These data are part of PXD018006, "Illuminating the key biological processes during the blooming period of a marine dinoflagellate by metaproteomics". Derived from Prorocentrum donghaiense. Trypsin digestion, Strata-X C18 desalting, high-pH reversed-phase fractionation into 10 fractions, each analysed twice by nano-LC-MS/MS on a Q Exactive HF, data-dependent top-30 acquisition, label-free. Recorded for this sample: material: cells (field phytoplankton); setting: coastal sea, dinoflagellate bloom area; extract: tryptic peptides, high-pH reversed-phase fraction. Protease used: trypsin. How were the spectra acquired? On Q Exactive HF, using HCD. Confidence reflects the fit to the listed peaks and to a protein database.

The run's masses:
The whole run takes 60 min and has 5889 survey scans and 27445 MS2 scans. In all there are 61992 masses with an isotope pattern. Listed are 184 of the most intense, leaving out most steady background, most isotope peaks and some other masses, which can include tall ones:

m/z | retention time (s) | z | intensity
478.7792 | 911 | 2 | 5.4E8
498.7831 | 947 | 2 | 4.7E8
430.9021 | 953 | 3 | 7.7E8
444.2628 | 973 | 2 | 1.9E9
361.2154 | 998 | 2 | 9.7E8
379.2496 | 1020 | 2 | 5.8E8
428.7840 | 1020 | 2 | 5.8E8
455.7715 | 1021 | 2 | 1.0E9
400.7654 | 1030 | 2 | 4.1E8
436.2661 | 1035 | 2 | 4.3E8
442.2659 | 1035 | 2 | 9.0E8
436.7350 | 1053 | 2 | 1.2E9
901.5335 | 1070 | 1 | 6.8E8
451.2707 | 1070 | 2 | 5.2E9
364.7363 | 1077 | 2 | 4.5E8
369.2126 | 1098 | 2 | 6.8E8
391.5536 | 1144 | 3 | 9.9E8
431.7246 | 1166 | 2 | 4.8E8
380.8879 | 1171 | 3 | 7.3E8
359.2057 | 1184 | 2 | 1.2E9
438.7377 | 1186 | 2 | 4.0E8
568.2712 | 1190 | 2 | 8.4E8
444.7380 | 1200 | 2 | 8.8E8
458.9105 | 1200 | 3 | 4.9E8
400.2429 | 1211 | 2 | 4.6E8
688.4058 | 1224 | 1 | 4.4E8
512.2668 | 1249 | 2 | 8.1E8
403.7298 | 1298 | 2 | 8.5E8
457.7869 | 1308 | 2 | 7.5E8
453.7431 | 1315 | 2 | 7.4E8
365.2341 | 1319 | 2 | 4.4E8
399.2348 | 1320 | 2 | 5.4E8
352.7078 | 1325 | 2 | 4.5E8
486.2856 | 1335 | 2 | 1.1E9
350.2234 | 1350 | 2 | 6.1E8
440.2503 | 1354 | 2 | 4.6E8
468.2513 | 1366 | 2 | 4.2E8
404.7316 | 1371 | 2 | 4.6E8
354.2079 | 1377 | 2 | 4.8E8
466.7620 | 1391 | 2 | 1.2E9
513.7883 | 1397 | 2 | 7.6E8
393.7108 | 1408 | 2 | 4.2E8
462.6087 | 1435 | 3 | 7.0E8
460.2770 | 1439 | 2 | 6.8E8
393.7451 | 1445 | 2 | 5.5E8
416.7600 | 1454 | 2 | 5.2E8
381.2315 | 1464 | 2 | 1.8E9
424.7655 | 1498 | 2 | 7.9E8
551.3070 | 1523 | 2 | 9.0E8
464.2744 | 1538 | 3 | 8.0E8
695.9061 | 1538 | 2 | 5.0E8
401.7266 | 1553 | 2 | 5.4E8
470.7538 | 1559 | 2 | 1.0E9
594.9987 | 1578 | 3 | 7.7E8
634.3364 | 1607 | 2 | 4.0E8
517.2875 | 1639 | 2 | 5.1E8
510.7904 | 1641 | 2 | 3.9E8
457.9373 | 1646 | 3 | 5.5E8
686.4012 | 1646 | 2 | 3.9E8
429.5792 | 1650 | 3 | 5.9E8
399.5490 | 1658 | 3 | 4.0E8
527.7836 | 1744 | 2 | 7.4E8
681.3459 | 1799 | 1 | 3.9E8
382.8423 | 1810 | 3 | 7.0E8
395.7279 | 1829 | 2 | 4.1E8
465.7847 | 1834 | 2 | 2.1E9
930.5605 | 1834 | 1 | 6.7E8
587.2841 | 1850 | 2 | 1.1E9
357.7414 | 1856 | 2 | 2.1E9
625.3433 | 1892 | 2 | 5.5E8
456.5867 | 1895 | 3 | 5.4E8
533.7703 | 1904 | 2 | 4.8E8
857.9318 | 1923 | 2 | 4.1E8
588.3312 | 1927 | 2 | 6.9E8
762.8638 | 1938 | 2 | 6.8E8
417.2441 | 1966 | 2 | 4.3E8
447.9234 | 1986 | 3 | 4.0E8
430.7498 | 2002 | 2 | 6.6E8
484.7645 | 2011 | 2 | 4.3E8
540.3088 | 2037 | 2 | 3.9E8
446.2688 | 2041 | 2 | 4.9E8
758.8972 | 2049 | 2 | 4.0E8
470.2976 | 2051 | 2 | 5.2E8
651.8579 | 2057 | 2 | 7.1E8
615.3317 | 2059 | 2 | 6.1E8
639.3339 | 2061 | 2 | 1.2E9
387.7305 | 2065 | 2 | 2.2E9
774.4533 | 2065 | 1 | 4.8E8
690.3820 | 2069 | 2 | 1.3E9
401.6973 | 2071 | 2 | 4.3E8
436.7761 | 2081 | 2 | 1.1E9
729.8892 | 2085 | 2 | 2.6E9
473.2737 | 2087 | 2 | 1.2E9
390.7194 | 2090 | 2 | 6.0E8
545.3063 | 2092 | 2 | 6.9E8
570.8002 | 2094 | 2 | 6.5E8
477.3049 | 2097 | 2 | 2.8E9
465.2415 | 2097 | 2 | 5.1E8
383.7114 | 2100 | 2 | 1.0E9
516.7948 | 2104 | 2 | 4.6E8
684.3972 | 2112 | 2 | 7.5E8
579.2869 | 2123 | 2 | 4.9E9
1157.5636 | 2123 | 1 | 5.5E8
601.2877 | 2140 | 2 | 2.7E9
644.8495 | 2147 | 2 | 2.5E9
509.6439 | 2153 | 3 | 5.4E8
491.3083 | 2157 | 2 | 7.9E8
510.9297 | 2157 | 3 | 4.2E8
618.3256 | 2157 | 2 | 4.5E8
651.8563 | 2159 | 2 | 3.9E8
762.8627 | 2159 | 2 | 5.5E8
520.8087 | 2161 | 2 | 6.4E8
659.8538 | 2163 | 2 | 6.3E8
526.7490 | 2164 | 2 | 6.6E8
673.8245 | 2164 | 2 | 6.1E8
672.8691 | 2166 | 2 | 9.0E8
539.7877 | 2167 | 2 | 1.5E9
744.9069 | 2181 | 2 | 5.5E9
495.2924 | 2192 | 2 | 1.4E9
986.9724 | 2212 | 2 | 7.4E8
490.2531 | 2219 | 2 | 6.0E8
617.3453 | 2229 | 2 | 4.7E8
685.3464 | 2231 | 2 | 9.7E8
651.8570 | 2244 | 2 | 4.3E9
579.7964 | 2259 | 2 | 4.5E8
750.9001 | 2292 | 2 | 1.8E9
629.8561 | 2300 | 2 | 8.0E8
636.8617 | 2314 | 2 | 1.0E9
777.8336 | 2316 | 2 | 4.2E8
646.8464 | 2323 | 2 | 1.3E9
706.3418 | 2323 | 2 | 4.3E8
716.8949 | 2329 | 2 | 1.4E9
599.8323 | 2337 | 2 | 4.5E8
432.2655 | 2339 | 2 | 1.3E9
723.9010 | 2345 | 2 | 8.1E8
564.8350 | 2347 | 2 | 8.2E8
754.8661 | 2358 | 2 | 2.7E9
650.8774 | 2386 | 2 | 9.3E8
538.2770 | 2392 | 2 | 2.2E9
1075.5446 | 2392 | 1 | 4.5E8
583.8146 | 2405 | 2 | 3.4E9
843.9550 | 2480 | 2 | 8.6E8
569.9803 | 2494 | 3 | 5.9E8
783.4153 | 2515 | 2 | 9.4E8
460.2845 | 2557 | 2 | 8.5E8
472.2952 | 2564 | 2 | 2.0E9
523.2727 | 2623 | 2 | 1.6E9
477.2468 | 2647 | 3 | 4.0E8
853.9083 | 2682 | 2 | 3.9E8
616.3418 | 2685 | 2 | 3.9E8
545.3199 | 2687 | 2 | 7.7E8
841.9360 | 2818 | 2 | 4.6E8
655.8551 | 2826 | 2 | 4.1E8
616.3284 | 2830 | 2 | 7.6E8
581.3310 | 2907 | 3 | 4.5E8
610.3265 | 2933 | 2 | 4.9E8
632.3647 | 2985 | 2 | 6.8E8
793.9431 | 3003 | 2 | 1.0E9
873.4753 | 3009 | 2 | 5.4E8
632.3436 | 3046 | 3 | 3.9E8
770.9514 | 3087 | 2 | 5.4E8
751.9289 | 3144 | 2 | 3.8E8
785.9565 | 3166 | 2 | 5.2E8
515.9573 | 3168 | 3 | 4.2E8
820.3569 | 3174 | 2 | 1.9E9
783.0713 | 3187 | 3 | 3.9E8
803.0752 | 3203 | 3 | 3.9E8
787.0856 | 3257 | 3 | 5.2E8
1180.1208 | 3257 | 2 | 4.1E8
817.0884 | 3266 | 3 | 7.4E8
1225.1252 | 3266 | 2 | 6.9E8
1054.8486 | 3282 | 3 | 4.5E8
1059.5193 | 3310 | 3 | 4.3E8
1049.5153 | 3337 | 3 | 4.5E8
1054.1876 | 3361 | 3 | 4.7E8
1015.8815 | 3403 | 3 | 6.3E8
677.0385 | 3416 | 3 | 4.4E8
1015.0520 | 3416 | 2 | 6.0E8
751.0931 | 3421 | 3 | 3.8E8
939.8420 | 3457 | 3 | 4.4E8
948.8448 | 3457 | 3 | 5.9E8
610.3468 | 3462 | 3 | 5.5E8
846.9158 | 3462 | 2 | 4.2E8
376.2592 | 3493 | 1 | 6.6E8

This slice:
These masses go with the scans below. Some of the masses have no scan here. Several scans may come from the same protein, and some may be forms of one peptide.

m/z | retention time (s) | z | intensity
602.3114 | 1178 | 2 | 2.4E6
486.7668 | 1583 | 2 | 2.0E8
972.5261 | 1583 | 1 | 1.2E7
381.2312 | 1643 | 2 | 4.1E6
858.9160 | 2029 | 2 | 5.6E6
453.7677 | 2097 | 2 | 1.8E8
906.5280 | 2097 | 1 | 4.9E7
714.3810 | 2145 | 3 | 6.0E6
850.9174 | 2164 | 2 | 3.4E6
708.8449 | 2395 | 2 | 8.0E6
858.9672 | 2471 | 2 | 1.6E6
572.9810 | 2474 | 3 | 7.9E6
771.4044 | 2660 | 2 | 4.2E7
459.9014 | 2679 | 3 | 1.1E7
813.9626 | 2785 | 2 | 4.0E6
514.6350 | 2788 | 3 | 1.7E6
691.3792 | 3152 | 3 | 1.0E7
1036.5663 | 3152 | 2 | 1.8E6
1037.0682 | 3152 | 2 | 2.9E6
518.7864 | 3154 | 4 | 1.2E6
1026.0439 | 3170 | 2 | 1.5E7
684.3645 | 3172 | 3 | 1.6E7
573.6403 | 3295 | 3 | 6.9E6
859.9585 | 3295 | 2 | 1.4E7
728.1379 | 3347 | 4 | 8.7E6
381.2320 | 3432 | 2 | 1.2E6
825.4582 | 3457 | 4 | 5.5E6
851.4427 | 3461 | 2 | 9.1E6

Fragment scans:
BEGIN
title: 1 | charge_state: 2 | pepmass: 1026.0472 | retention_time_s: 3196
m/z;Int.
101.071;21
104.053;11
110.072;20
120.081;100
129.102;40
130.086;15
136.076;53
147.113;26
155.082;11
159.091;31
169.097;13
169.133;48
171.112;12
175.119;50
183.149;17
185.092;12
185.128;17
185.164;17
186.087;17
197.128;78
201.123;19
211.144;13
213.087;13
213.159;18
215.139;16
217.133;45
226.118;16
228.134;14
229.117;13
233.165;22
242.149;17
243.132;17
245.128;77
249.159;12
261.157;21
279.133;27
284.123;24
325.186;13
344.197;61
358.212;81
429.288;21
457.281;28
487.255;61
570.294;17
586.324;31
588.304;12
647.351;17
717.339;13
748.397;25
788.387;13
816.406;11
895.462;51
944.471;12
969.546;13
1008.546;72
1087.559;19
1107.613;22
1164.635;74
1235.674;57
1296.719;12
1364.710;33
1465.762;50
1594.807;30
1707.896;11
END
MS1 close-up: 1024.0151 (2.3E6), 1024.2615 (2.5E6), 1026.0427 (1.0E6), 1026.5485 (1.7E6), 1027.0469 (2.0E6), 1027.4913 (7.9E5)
Ions assigned: 175.12 y1 +R; 647.35 y6; 748.40 y7 +T; 895.46 y8 +F; 1008.55 y9 +I; 1107.61 y10 +V; 1164.64 y11 +G; 1235.67 y12 +A; 1364.71 y13 +E; 1465.76 y14 +T; 1594.81 y15 +E; 1707.90 y16 +L; 197.13 b2 +VP; 344.20 b3 +F; 457.28 b4 +L; 586.32 b5 +E; 816.41 b7 +TE; 944.47 b9 +AG; 169.13 a2; 429.29 a4; 185.13 internal IA; 185.16 internal VI-CO; 201.12 internal SI; 213.16 internal VI; 215.14 internal LE-CO; 217.13 internal PF-CO; 228.13 internal AGV; 233.17 internal FL-CO; 243.13 internal LE; 245.13 internal PF; 261.16 internal FL; 358.21 internal PFL; 487.26 internal PFLE; 588.30 internal PFLET; 120.08 F immonium
Candidate sequences: {"VPFLETEAGVIFTSNSIAR": "99%"}

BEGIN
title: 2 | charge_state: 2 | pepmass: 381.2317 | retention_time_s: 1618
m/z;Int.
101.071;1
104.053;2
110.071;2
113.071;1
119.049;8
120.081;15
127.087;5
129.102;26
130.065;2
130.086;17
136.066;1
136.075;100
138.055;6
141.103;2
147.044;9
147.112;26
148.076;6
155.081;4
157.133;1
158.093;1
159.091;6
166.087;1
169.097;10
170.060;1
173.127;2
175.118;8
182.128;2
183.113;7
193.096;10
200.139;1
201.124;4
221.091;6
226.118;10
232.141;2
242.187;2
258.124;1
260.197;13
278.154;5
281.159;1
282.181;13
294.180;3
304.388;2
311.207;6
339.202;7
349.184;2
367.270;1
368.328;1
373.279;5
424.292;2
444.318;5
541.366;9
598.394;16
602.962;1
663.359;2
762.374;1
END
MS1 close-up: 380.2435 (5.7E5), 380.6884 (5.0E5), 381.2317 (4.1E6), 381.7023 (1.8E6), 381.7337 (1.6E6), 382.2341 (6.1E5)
Ions assigned: 147.11 y1 +K; 260.20 y2 +I; 373.28 y3 +I; 444.32 y4 +A; 541.37 y5 +P; 598.39 y6 +G; 221.09 b2 +YG; 129.10 y1-H2O; 130.09 y1-NH3; 242.19 y2-H2O; 193.10 a2; 127.09 internal GP-CO; 141.10 internal PA-CO; 155.08 internal GP; 169.10 internal PA; 226.12 internal GPA; 282.18 internal PAI; 339.20 internal GPAI; 136.08 Y immonium
Candidate sequences: {"YGPAIIK": "99%"}

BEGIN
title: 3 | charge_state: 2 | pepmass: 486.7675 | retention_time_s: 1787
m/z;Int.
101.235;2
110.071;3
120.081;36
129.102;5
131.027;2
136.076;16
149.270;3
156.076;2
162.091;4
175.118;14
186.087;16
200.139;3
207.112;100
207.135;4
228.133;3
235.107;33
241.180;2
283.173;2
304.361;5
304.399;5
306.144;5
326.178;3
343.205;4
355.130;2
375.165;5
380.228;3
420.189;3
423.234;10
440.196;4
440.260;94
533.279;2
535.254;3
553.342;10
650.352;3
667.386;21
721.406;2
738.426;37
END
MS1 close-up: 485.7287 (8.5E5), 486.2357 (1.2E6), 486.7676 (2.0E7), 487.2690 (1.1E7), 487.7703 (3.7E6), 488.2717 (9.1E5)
Ions assigned: 175.12 y1 +R; 343.21 y3 +PA; 440.26 y4 +P; 553.34 y5 +L; 667.39 y6 +N; 738.43 y7 +A; 235.11 b2 +SF; 306.14 b3 +A; 420.19 b4 +N; 533.28 b5 +L; 326.18 y3-NH3; 423.23 y4-NH3; 650.35 y6-NH3; 721.41 y7-NH3; 207.11 a2; 186.09 internal AN; 200.14 internal NL-CO; 228.13 internal NL; 120.08 F immonium
Candidate sequences: {"SFANLPPAR": "99%"}

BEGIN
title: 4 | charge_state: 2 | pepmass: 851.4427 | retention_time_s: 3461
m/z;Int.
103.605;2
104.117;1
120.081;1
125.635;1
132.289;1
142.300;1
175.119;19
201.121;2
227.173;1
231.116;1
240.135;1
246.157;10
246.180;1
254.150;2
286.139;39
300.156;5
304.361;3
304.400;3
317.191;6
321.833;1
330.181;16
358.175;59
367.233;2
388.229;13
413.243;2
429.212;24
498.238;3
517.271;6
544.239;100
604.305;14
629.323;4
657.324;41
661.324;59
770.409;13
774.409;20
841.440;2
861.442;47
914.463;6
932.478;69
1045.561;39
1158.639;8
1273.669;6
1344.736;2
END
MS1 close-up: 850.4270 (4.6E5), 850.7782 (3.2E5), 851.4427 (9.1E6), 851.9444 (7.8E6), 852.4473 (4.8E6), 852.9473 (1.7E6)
Ions assigned: 175.12 y1 +R; 246.16 y2 +A; 317.19 y3 +A; 388.23 y4 +A; 517.27 y5 +E; 604.31 y6 +S; 661.32 y7 +G; 774.41 y8 +L; 861.44 y9 +S; 932.48 y10 +A; 1045.56 y11 +L; 1158.64 y12 +L; 1273.67 y13 +D; 358.18 b3 +(pyro)-QFV; 429.21 b4 +A; 544.24 b5 +D; 657.32 b6 +L; 770.41 b7 +L; 841.44 b8 +A; 914.46 y10-H2O; 231.12 a2; 330.18 a3; 629.32 a6; 201.12 internal SL; 227.17 internal LL; 286.14 internal VAD; 300.16 internal ADL; 120.08 F immonium
Candidate sequences: {"(pyro)-QFVADLLASLGSEAAAR": "99%"}

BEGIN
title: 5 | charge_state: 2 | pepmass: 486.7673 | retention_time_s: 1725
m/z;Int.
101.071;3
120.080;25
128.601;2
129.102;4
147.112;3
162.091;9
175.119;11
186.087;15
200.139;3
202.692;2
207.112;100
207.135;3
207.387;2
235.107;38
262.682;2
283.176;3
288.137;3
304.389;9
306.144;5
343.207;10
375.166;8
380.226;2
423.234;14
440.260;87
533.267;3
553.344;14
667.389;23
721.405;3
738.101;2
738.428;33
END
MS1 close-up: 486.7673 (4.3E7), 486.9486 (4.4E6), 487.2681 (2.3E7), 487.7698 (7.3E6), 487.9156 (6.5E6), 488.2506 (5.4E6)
The same precursor as scan 3. Shared peaks include that scan's b3, b5, y1, y3, y4, y5, y6 and y7.
Ions assigned: 175.12 y1 +R; 343.21 y3 +PA; 440.26 y4 +P; 553.34 y5 +L; 667.39 y6 +N; 738.43 y7 +A; 235.11 b2 +SF; 306.14 b3 +A; 533.27 b5 +NL; 423.23 y4-NH3; 721.41 y7-NH3; 288.14 b3-H2O; 207.11 a2; 186.09 internal AN; 120.08 F immonium
Candidate sequences: {"SFANLPPAR": "99%"}

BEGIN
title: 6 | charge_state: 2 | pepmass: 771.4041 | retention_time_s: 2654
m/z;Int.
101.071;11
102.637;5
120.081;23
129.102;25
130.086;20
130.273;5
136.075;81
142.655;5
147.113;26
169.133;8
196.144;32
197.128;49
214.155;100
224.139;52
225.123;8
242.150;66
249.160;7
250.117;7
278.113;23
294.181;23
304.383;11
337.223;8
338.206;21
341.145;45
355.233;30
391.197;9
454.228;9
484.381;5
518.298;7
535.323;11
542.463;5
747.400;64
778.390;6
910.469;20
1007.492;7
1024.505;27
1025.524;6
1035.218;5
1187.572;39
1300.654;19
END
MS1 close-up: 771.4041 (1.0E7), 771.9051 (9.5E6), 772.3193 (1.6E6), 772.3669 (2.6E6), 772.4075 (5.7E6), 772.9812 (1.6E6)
Ions assigned: 147.11 y1 +K; 294.18 y2 +F; 535.32 y4 +QL; 747.40 y6 +PD; 910.47 y7 +Y; 1024.51 y8 +N; 1187.57 y9 +Y; 1300.65 y10 +I; 242.15 b2 +QL; 355.23 b3 +I; 518.30 b4 +Y; 1007.49 b8; 129.10 y1-H2O; 130.09 y1-NH3; 224.14 b2-H2O; 225.12 b2-NH3; 337.22 b3-H2O; 338.21 b3-NH3; 101.07 a1; 214.16 a2; 250.12 internal YN-CO; 278.11 internal YN; 341.15 internal PDQ; 391.20 internal IYN; 454.23 internal PDQL; 120.08 F immonium; 136.08 Y immonium
Candidate sequences: {"QLIYNYPDQLFK": "70%", "QLIYNYPDQIFK": "30%"}
These differ only by I and L, which have the same mass.

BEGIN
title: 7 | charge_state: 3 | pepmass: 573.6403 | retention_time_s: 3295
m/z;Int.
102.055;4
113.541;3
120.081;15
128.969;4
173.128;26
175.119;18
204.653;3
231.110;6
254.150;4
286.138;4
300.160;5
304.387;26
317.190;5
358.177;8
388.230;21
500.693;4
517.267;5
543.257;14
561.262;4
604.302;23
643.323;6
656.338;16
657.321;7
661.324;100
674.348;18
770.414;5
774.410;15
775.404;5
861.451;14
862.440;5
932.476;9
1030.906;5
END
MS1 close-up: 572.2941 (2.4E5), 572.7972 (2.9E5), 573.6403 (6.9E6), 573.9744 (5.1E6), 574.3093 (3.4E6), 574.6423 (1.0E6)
Compared with scan 4, this peptide measures about 17.03 Da heavier. Recurring here: that scan's y3, y4, y5, y6, y7, y8, y9 and y10. Moved by the same mass: scan 4's b5 to 561.26, b6 to 674.35.
Ions assigned: 175.12 y1 +R; 317.19 y3 +AA; 388.23 y4 +A; 517.27 y5 +E; 604.30 y6 +S; 661.32 y7 +G; 774.41 y8 +L; 861.45 y9 +S; 932.48 y10 +A; 561.26 b5; 674.35 b6 +L; 643.32 y7-H2O; 358.18 b3-NH3; 543.26 b5-H2O; 656.34 b6-H2O; 657.32 b6-NH3; 770.41 b7-NH3; 286.14 internal VAD; 102.06 E immonium; 120.08 F immonium
Candidate sequences: {"QFVADLLASLGSEAAAR": "99%"}

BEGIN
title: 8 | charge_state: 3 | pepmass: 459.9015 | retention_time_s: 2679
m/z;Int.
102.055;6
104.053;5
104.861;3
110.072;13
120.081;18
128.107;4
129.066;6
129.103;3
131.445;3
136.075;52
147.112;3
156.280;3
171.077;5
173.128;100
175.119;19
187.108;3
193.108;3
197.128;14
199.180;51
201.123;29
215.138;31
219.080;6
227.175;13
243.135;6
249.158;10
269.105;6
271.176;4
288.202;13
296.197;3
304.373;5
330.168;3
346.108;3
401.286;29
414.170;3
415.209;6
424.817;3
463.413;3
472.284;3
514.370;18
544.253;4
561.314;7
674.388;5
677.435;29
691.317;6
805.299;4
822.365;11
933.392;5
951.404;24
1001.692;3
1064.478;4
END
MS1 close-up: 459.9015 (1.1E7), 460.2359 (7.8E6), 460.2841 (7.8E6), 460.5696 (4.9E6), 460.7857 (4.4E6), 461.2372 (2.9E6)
Ions assigned: 147.11 y1 +K; 415.21 y3 +HM; 544.25 y4 +E; 691.32 y5 +F; 822.37 y6 +M; 951.40 y7 +E; 1064.48 y8 +I; 227.18 b2 +II; 129.10 y1-H2O; 933.39 y7-H2O; 296.20 b3-H2O; 199.18 a2; 330.17 internal SIE; 102.06 E immonium; 104.05 M immonium; 110.07 H immonium; 120.08 F immonium
Candidate sequences: {"IISIEMFEHMK": "99%"}

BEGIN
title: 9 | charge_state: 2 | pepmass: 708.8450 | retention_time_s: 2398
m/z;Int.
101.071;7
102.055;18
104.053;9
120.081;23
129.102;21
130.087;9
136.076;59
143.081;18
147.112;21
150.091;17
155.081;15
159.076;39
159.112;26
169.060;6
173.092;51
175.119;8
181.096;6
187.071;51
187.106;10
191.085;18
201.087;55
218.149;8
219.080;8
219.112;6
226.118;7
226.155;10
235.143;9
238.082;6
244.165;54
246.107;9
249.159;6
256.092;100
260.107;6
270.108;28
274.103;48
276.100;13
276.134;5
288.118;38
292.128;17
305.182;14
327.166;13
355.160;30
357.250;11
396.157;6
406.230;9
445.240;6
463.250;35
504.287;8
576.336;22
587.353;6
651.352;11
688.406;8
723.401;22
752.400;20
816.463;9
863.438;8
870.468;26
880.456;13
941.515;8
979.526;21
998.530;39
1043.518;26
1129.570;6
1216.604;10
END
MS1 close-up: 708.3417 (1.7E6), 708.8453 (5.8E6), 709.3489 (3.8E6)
Ions assigned: 147.11 y1 +K; 218.15 y2 +A; 305.18 y3 +S; 406.23 y4 +T; 463.25 y5 +G; 576.34 y6 +I; 723.40 y7 +F; 870.47 y8 +F; 941.52 y9 +A; 998.53 y10 +G; 1129.57 y11 +M; 1216.60 y12 +S; 201.09 b2 +AE; 288.12 b3 +S; 129.10 y1-H2O; 130.09 y1-NH3; 445.24 y5-H2O; 270.11 b3-H2O; 173.09 a2; 246.11 internal GTS; 260.11 internal MGA; 276.10 internal SMG; 276.13 internal GAF; 102.06 E immonium; 104.05 M immonium; 120.08 F immonium
Candidate sequences: {"AESMGAFFIGTSAK": "99%"}

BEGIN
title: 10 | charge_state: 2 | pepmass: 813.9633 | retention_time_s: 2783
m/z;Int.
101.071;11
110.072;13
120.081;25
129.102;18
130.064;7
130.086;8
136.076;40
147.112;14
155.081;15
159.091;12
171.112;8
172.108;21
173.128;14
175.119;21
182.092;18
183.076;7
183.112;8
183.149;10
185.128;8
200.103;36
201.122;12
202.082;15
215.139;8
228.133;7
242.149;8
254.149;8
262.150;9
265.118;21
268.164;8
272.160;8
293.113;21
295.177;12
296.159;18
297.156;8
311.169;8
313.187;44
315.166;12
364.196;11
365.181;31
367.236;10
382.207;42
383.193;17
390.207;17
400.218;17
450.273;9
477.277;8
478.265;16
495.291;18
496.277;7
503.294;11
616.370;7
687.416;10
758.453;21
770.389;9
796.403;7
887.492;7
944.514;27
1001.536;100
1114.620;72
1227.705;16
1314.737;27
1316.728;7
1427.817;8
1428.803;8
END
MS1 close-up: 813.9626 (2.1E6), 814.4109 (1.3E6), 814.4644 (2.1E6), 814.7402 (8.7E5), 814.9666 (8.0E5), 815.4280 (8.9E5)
Ions assigned: 175.12 y1 +R; 262.15 y2 +S; 390.21 y3 +Q; 503.29 y4 +I; 687.42 y6 +AL; 758.45 y7 +A; 887.49 y8 +E; 944.51 y9 +G; 1001.54 y10 +G; 1114.62 y11 +L; 1227.71 y12 +I; 1314.74 y13 +S; 1427.82 y14 +L; 200.10 b2 +QA; 313.19 b3 +L; 400.22 b4 +S; 182.09 b2-H2O; 183.08 b2-NH3; 295.18 b3-H2O; 296.16 b3-NH3; 382.21 b4-H2O; 383.19 b4-NH3; 495.29 b5-H2O; 496.28 b5-NH3; 101.07 a1; 172.11 a2; 171.11 internal LG; 173.13 internal LS-CO; 183.11 internal LS-H2O; 185.13 internal AL; 201.12 internal LS; 228.13 internal LGG; 242.15 internal IQ; 254.15 internal ALS-H2O; 272.16 internal ALS
Candidate sequences: {"QALSILGGEAALIQSR": "99%"}

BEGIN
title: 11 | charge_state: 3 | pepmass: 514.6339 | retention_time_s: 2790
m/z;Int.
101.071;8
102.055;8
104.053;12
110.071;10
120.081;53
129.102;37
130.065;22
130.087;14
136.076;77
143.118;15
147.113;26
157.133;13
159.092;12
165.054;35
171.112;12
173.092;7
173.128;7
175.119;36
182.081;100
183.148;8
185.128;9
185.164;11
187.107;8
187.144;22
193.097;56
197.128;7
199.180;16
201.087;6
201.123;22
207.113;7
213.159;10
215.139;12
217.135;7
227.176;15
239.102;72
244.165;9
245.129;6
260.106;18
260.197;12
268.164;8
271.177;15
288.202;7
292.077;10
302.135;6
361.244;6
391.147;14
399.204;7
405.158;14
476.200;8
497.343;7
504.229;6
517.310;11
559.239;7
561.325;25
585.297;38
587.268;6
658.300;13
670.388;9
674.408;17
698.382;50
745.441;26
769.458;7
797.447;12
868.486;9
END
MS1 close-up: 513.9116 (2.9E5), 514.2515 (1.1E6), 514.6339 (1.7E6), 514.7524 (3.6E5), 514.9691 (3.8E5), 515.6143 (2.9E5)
Ions assigned: 147.11 y1 +K; 260.20 y2 +I; 361.24 y3 +T; 561.33 y5 +AE; 674.41 y6 +L; 745.44 y7 +A; 585.30 b5; 698.38 b6 +L; 797.45 b7 +V; 868.49 b8 +A; 129.10 y1-H2O; 130.09 y1-NH3; 120.08 b2-NH3 2+; 670.39 a6; 769.46 a7; 302.14 internal AET; 102.06 E immonium
Candidate sequences: {"VRAEELVALAETIK": "99%"}

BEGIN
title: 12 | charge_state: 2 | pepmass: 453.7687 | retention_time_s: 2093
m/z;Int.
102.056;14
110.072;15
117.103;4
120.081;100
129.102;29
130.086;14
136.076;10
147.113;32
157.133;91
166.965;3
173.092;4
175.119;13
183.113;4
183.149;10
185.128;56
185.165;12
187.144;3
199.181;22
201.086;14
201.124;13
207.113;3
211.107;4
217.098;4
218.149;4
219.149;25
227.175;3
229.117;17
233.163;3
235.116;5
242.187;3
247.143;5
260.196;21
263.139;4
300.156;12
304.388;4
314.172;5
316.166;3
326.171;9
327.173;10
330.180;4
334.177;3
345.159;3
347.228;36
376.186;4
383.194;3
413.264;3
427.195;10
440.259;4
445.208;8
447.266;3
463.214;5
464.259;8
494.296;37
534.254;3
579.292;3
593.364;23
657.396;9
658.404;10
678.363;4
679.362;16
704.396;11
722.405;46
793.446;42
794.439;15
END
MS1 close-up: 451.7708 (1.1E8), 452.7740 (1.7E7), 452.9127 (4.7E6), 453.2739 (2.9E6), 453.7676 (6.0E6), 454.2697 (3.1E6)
Ions assigned: 147.11 y1 +K; 260.20 y2 +L; 347.23 y3 +S; 494.30 y4 +F; 593.36 y5 +V; 722.41 y6 +E; 793.45 y7 +A; 185.13 b2 +LA; 314.17 b3 +E; 129.10 y1-H2O; 130.09 y1-NH3; 242.19 y2-H2O; 704.40 y6-H2O; 157.13 a2; 173.09 internal AE-CO; 183.11 internal SL-H2O; 201.09 internal AE; 201.12 internal SL; 211.11 internal EV-H2O; 219.15 internal VF-CO; 229.12 internal EV; 247.14 internal VF; 300.16 internal AEV; 316.17 internal VFS-H2O; 334.18 internal VFS; 376.19 internal EVF; 463.21 internal EVFS; 102.06 E immonium; 120.08 F immonium
Candidate sequences: {"LAEVFSLK": "99%"}

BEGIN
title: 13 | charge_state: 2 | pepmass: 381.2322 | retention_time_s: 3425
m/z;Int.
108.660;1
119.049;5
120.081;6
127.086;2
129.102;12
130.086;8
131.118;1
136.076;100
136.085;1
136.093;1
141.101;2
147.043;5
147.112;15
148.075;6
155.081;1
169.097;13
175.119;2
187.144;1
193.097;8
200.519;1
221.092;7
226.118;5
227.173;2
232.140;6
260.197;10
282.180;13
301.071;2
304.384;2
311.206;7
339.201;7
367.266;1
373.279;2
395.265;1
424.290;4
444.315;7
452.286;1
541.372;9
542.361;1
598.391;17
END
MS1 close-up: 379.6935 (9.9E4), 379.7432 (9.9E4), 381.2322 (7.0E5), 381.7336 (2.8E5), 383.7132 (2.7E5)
The same precursor as scan 2, but 30 min later. The peaks in common include scan 2's b2, y1, y2, y3, y4, y5 and y6.
Ions assigned: 147.11 y1 +K; 260.20 y2 +I; 373.28 y3 +I; 444.32 y4 +A; 541.37 y5 +P; 598.39 y6 +G; 221.09 b2 +YG; 129.10 y1-H2O; 130.09 y1-NH3; 193.10 a2; 127.09 internal GP-CO; 141.10 internal PA-CO; 155.08 internal GP; 169.10 internal PA; 226.12 internal GPA; 227.17 internal II; 282.18 internal PAI; 339.20 internal GPAI; 395.27 internal PAII; 136.08 Y immonium
Candidate sequences: {"YGPAIIK": "99%"}

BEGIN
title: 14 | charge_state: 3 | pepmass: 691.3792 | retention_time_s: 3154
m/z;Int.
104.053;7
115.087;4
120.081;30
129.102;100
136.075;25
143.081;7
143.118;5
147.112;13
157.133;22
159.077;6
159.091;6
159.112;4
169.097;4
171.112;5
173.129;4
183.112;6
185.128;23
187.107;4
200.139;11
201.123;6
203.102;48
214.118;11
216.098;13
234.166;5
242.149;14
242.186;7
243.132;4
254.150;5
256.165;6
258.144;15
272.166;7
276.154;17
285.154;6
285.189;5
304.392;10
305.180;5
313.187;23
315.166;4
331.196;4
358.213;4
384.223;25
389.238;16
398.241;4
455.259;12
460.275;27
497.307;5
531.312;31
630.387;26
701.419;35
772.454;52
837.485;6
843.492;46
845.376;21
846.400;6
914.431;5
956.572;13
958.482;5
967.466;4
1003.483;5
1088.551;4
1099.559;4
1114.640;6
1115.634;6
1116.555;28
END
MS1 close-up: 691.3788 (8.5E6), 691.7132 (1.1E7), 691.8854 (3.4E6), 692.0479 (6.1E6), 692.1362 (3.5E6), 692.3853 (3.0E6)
Ions assigned: 147.11 y1 +K; 276.15 y2 +E; 389.24 y3 +I; 460.28 y4 +A; 531.31 y5 +A; 701.42 y7 +AV; 772.45 y8 +A; 843.49 y9 +A; 956.57 y10 +I; 1114.64 y12 +SA; 242.19 b2 +LK; 258.14 b5 2+ +SDA; 958.48 b9; 1116.56 b11 +SA; 129.10 y1-H2O; 1088.55 a11; 214.12 internal AAA; 242.15 internal AAV; 256.17 internal AIA; 313.19 internal AAAV; 315.17 internal NIS; 1115.63 y12 M+1
Candidate sequences: {"LKSDADTNISAIAAAVAAIEK": "99%"}

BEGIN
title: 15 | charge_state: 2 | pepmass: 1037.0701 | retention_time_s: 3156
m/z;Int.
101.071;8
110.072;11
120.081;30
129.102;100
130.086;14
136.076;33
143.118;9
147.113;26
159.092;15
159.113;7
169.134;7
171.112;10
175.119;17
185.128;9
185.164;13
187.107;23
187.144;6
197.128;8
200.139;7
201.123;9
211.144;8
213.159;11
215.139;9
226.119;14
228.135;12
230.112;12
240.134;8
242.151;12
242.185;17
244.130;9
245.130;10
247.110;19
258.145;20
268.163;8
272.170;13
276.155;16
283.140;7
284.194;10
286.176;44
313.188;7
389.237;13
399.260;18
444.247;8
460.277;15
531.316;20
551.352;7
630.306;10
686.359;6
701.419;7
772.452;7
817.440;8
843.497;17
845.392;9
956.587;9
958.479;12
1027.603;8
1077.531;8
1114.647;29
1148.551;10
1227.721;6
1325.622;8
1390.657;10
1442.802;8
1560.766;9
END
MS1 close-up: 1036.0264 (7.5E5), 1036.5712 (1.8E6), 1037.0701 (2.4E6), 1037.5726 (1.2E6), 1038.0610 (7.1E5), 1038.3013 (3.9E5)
Ions assigned: 147.11 y1 +K; 276.16 y2 +E; 389.24 y3 +I; 460.28 y4 +A; 531.32 y5 +A; 701.42 y7 +AV; 772.45 y8 +A; 843.50 y9 +A; 956.59 y10 +I; 1027.60 y11 +A; 1114.65 y12 +S; 1227.72 y13 +I; 1442.80 y15 +TN; 242.19 b2 +LK; 444.25 b4 +SD; 630.31 b6 +AD; 845.39 b8 +TN; 958.48 b9 +I; 686.36 b14 2+; 129.10 y1-H2O; 130.09 y1-NH3; 258.15 y2-H2O; 242.15 internal AAV; 313.19 internal AAAV
Candidate sequences: {"LKSDADTNISAIAAAVAAIEK with an M+1 precursor": "99%"}

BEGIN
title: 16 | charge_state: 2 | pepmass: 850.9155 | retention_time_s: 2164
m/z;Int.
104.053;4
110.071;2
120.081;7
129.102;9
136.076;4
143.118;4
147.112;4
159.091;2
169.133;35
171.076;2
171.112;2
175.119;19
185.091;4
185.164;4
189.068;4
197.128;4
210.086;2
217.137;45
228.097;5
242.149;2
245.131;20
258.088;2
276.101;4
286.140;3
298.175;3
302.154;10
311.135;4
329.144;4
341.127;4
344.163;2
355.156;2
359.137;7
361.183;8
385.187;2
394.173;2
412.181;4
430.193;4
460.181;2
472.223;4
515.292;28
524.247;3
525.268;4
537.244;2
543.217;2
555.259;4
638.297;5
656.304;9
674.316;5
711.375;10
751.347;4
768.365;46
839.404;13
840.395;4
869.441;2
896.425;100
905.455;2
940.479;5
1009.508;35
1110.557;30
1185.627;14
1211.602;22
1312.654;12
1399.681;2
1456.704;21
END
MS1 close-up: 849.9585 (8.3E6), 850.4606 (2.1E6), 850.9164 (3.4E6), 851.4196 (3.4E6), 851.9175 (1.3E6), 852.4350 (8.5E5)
Ions assigned: 175.12 y1 +R; 361.18 y3 +GE; 524.25 y4 +Y; 768.37 y6 +PF; 839.40 y7 +A; 896.43 y8 +G; 1009.51 y9 +I; 1110.56 y10 +T; 1211.60 y11 +T; 1312.65 y12 +T; 1399.68 y13 +S; 1456.70 y14 +G; 245.13 b2 +IM; 302.15 b3 +G; 751.35 y6-NH3; 472.22 b5-H2O; 674.32 b7-H2O; 217.14 a2; 143.12 internal IG-CO; 171.11 internal IG; 189.07 internal MG; 242.15 internal IGA; 258.09 internal MGS-H2O; 276.10 internal MGS; 104.05 M immonium; 120.08 F immonium; 136.08 Y immonium
Candidate sequences: {"IMGSTTTIGAPFYGER": "99%"}

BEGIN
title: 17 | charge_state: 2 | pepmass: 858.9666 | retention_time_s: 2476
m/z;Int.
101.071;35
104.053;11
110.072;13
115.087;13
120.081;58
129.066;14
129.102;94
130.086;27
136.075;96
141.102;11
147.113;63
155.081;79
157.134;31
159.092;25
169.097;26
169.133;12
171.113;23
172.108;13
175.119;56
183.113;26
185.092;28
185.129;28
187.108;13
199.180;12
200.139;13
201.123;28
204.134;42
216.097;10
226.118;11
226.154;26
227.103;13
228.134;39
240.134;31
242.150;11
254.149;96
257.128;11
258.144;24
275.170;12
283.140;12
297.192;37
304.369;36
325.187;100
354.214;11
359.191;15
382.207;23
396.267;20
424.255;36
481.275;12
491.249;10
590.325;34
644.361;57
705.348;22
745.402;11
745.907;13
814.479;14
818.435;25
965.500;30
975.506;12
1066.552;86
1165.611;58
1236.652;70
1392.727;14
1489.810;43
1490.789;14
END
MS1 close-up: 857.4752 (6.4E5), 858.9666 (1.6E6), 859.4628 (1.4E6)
Ions assigned: 147.11 y1 +K; 204.13 y2 +G; 590.33 y5 +RSE(me); 705.35 y6 +D; 818.44 y7 +L; 965.50 y8 +F; 1066.55 y9 +T; 1165.61 y10 +V; 1236.65 y11 +A; 1489.81 y14 +PGV; 745.40 y14 2+; 129.07 b2 +AG; 228.13 b3 +V; 325.19 b4 +P; 382.21 b5 +G; 481.28 b6 +V; 129.10 y1-H2O; 130.09 y1-NH3; 187.11 y2-NH3; 101.07 a2; 200.14 a3; 297.19 a4; 354.21 a5; 155.08 internal PG; 171.11 internal VA; 183.11 internal VT-H2O; 201.12 internal VT; 254.15 internal GVP; 424.26 internal PGVAV; 120.08 F immonium; 745.91 y14 2+ M+1
Candidate sequences: {"AGVPGVAVTFLDRSE(me)GK": "55%", "AGVPGVAVTFLDR(me)SEGK": "35%"}
The peaks do not settle the modification site.

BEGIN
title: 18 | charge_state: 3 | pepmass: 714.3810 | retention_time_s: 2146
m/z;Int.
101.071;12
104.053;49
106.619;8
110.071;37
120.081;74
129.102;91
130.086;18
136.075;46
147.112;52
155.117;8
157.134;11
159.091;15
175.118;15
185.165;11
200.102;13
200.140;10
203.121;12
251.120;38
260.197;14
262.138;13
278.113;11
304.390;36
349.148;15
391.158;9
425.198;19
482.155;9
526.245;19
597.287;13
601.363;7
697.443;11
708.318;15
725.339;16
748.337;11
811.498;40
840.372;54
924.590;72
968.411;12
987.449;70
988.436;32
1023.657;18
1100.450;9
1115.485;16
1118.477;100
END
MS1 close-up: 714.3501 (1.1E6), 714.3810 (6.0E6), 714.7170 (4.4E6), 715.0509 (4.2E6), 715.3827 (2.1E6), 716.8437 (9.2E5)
Ions assigned: 147.11 y1 +K; 262.14 y2 +D; 425.20 y3 +Y; 526.25 y4 +T; 597.29 y5 +A; 725.34 y6 +Q; 840.37 y7 +D; 987.45 y8 +F; 1118.48 y9 +M; 811.50 b7; 924.59 b8 +L; 1023.66 b9 +V; 129.10 y1-H2O; 130.09 y1-NH3; 708.32 y6-NH3; 1100.45 y9-H2O; 200.10 internal QA; 391.16 internal FDQ; 101.07 Q immonium; 104.05 M immonium; 120.08 F immonium; 136.08 Y immonium
Candidate sequences: {"VK(me)E(me)KLANLVMFDQATYDK": "30%", "VKE(me)K(me)LANLVMFDQATYDK": "30%", "VK(me)EK(me)LANLVMFDQATYDK": "20%", "none of these": "20%"}
The peaks do not settle the modification site.

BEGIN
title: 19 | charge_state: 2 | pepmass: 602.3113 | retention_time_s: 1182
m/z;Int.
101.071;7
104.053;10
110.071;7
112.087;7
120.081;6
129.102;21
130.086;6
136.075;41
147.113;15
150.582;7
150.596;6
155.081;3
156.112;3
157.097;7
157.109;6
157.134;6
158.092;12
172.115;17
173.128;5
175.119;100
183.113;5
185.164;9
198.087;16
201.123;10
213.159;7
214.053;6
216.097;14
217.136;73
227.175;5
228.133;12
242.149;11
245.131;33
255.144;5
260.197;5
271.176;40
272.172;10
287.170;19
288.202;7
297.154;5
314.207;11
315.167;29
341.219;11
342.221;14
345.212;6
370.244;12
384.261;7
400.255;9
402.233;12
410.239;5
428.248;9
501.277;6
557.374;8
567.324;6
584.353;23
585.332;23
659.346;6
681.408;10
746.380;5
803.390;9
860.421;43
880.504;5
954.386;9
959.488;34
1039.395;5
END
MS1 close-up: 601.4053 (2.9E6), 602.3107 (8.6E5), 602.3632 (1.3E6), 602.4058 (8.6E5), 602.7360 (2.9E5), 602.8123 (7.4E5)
Ions assigned: 175.12 y1 +R; 272.17 y2 +P; 501.28 y5 +SAA; 659.35 y7 +SA; 746.38 y8 +S; 860.42 y10 +GG; 959.49 y11 +V; 245.13 b2 +MI; 157.11 y1-H2O; 158.09 y1-NH3; 255.14 y2-NH3; 217.14 a2; 104.05 M immonium; 112.09 R-NH3 immonium
Candidate sequences: {"MIVGGSSASAAPR": "99%"}

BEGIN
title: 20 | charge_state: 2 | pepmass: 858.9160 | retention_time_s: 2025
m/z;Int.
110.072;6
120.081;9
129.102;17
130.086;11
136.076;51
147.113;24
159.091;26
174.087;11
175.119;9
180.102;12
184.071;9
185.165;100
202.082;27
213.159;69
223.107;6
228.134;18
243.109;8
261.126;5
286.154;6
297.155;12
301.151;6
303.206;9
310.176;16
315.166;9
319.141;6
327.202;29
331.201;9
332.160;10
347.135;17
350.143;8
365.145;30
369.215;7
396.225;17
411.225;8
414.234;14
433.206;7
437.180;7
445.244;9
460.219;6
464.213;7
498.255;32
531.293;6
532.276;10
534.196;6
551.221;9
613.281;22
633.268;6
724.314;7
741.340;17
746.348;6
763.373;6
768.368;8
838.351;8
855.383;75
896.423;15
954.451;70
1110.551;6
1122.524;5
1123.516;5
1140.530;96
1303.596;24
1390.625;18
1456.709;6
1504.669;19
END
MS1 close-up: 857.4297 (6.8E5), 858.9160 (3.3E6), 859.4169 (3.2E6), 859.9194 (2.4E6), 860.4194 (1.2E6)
Compared with scan 16, this peptide measures about 16.00 Da heavier. The peaks in common include scan 16's y1, y6, y8, y10 and y14. Moved by the same mass: that scan's b2 to 261.13.
Ions assigned: 175.12 y1 +R; 768.37 y6; 896.42 y8 +GA; 1110.55 y10 +TI; 1456.71 y14; 261.13 b2 +IM(ox); 286.15 y2-H2O; 120.08 F immonium; 136.08 Y immonium
Candidate sequences: {"IM(ox)GSTTTIGAPFYGER": "90%"}

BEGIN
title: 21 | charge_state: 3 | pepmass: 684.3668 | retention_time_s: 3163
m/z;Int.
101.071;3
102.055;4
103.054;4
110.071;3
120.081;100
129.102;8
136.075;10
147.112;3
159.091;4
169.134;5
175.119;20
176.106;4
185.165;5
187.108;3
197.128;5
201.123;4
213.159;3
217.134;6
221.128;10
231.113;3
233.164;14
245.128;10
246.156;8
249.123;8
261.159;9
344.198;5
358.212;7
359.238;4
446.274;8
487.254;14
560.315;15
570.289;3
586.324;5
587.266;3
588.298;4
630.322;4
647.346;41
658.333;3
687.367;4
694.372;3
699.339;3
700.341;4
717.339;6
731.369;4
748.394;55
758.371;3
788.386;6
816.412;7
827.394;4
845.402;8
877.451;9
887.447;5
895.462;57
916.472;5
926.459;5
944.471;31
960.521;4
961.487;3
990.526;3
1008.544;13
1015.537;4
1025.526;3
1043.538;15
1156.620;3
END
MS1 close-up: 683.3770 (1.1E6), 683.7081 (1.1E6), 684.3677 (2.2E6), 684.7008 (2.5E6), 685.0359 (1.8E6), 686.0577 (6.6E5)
The same neutral mass as scan 1, in a different charge state. Shared peaks include scan 1's b5, b7, b9, y1, y6, y7, y8 and y9.
Ions assigned: 175.12 y1 +R; 246.16 y2 +A; 359.24 y3 +I; 446.27 y4 +S; 560.32 y5 +N; 647.35 y6 +S; 748.39 y7 +T; 895.46 y8 +F; 1008.54 y9 +I; 197.13 b2 +VP; 344.20 b3 +F; 586.32 b5 +LE; 687.37 b6 +T; 816.41 b7 +E; 887.45 b8 +A; 944.47 b9 +G; 1043.54 b10 +V; 1156.62 b11 +I; 630.32 y6-NH3; 731.37 y7-NH3; 877.45 y8-H2O; 990.53 y9-H2O; 926.46 b9-H2O; 1025.53 b10-H2O; 169.13 a2; 916.47 a9; 185.17 internal VI-CO; 201.12 internal SI; 213.16 internal VI; 217.13 internal PF-CO; 221.13 internal FT-CO; 231.11 internal FT-H2O; 233.16 internal FL-CO; 245.13 internal PF; 249.12 internal FT; 261.16 internal FL; 358.21 internal PFL; 487.25 internal PFLE; 588.30 internal PFLET; 717.34 internal PFLETE; 102.06 E immonium; 120.08 F immonium
Candidate sequences: {"VPFLETEAGVIFTSNSIAR": "99%"}

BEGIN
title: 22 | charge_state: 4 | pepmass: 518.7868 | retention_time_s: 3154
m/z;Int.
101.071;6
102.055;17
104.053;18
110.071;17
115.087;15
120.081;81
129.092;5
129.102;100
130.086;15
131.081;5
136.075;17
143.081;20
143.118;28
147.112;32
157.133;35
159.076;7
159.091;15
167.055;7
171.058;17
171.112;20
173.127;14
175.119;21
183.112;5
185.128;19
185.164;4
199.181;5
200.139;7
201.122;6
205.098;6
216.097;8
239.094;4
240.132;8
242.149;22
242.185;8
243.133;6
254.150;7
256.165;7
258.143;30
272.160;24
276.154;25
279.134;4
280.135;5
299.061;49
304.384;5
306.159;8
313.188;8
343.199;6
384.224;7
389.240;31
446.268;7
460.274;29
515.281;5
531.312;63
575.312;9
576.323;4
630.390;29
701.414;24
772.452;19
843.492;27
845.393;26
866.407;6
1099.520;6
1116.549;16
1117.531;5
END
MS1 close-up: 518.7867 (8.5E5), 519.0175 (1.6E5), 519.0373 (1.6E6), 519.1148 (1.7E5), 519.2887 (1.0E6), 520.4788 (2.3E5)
Same neutral mass as scan 14, at another charge and at about the same time. Shared peaks include that scan's y1, y2, y3, y4, y5, y7, y8 and y9.
Ions assigned: 147.11 y1 +K; 276.15 y2 +E; 389.24 y3 +I; 460.27 y4 +A; 531.31 y5 +A; 701.41 y7 +AV; 772.45 y8 +A; 843.49 y9 +A; 242.19 b2 +LK; 515.28 b5 +SDA; 258.14 b5 2+; 845.39 b8 +DTN; 1116.55 b11 +ISA; 129.10 y1-H2O; 130.09 y1-NH3; 1099.52 b11-NH3; 242.15 internal AAV; 254.15 internal ISA-H2O; 256.17 internal AIA; 272.16 internal ISA; 313.19 internal AAAV; 343.20 internal SAIA; 102.06 E immonium
Candidate sequences: {"LKSDADTNISAIAAAVAAIEK": "99%"}

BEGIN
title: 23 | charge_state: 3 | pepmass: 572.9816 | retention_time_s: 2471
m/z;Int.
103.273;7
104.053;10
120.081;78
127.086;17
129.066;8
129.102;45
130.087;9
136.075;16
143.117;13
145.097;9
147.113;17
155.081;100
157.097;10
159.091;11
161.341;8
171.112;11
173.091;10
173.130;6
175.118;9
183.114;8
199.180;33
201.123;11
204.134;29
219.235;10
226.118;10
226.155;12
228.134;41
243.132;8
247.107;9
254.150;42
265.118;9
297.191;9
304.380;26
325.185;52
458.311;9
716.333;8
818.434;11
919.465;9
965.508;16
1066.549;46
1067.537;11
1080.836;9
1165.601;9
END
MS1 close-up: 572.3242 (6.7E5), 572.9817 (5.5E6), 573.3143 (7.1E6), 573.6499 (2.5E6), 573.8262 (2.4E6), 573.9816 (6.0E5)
Ions assigned: no ion series assigned
Candidate sequences: none found

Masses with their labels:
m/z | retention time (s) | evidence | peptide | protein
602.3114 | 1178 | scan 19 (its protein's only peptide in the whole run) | MIVGGSSASAAPR | EF-hand domain-containing protein (A0ABN9S763) (rests on one peptide)
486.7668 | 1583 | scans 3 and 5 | SFANLPPAR | Photosystem II Psb31 protein domain-containing protein (A0ABN9UXF4)
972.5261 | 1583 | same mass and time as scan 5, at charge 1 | SFANLPPAR | Photosystem II Psb31 protein domain-containing protein (A0ABN9UXF4)
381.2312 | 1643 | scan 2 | YGPAIIK | Photosystem II Psb31 protein domain-containing protein (A0ABN9UXF4)
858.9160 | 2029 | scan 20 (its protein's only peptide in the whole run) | IM(ox)GSTTTIGAPFYGER | PA domain-containing protein (A0ABN9V2F6) (rests on one peptide)
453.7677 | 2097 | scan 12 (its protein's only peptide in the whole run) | LAEVFSLK | MmgE/PrpD N-terminal domain-containing protein (A0ABN9VU82) (rests on one peptide)
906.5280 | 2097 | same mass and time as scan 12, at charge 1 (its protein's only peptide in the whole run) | LAEVFSLK | MmgE/PrpD N-terminal domain-containing protein (A0ABN9VU82) (rests on one peptide)
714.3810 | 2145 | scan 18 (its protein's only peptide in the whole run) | VK(me)E(me)KLANLVMFDQATYDK (site uncertain) | 40S ribosomal protein S25 (A0A7S2X4N9) (rests on one peptide)
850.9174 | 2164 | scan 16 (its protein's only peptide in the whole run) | IMGSTTTIGAPFYGER | PA domain-containing protein (A0ABN9V2F6) (rests on one peptide)
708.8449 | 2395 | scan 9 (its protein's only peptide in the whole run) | AESMGAFFIGTSAK | Uncharacterized protein (A0ABN9X789) (rests on one peptide)
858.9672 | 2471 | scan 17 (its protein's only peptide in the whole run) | AGVPGVAVTFLDRSE(me)GK (site uncertain) | Helicase C-terminal domain-containing protein (A0ABN9WNQ3) (rests on one peptide)
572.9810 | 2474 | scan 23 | unassigned | -
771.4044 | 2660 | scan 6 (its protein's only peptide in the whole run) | QLIYNYPDQLFK (I or L uncertain) | CCT-beta (A0ABN9RBZ9) (rests on one peptide)
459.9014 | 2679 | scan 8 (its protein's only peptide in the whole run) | IISIEMFEHMK | Uncharacterized protein (A0ABN9Y1U4) (rests on one peptide)
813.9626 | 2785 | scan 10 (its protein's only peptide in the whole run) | QALSILGGEAALIQSR | EF-hand domain-containing protein (A0ABN9SV38) (rests on one peptide)
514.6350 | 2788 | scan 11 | VRAEELVALAETIK | Uncharacterized protein (A0ABN9U9C6)
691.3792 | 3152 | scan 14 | LKSDADTNISAIAAAVAAIEK | Uncharacterized protein (A0ABN9U9C6)
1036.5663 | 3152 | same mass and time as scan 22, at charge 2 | LKSDADTNISAIAAAVAAIEK | Uncharacterized protein (A0ABN9U9C6)
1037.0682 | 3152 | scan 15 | LKSDADTNISAIAAAVAAIEK with an M+1 precursor | Uncharacterized protein (A0ABN9U9C6)
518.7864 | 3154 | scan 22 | LKSDADTNISAIAAAVAAIEK | Uncharacterized protein (A0ABN9U9C6)
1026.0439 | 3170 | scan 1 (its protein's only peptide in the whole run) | VPFLETEAGVIFTSNSIAR | GST C-terminal domain-containing protein (A0ABN9USA5) (rests on one peptide)
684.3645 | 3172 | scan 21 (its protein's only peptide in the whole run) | VPFLETEAGVIFTSNSIAR | GST C-terminal domain-containing protein (A0ABN9USA5) (rests on one peptide)
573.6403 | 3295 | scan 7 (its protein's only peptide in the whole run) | QFVADLLASLGSEAAAR | Peptidase C1A papain C-terminal domain-containing protein (A0ABN9RJL2) (rests on one peptide)
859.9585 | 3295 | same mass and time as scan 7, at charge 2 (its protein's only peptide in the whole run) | QFVADLLASLGSEAAAR | Peptidase C1A papain C-terminal domain-containing protein (A0ABN9RJL2) (rests on one peptide)
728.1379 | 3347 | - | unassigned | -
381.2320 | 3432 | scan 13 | YGPAIIK | Photosystem II Psb31 protein domain-containing protein (A0ABN9UXF4)
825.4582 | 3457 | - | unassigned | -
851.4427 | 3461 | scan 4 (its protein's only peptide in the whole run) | (pyro)-QFVADLLASLGSEAAAR | Peptidase C1A papain C-terminal domain-containing protein (A0ABN9RJL2) (rests on one peptide)

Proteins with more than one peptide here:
- Scans 2, 3, 5 and 13: 2 peptides of Photosystem II Psb31 protein domain-containing protein (PCOR1329_LOCUS52452, A0ABN9UXF4, Prorocentrum cordatum). These scans cover residues 125-131 and 202-210 of its 224 residues.
- Scans 11, 14, 15 and 22: 2 peptides of Uncharacterized protein (PCOR1329_LOCUS46423, A0ABN9U9C6, Prorocentrum cordatum). These scans cover residues 130-150 and 302-315 of its 382 residues.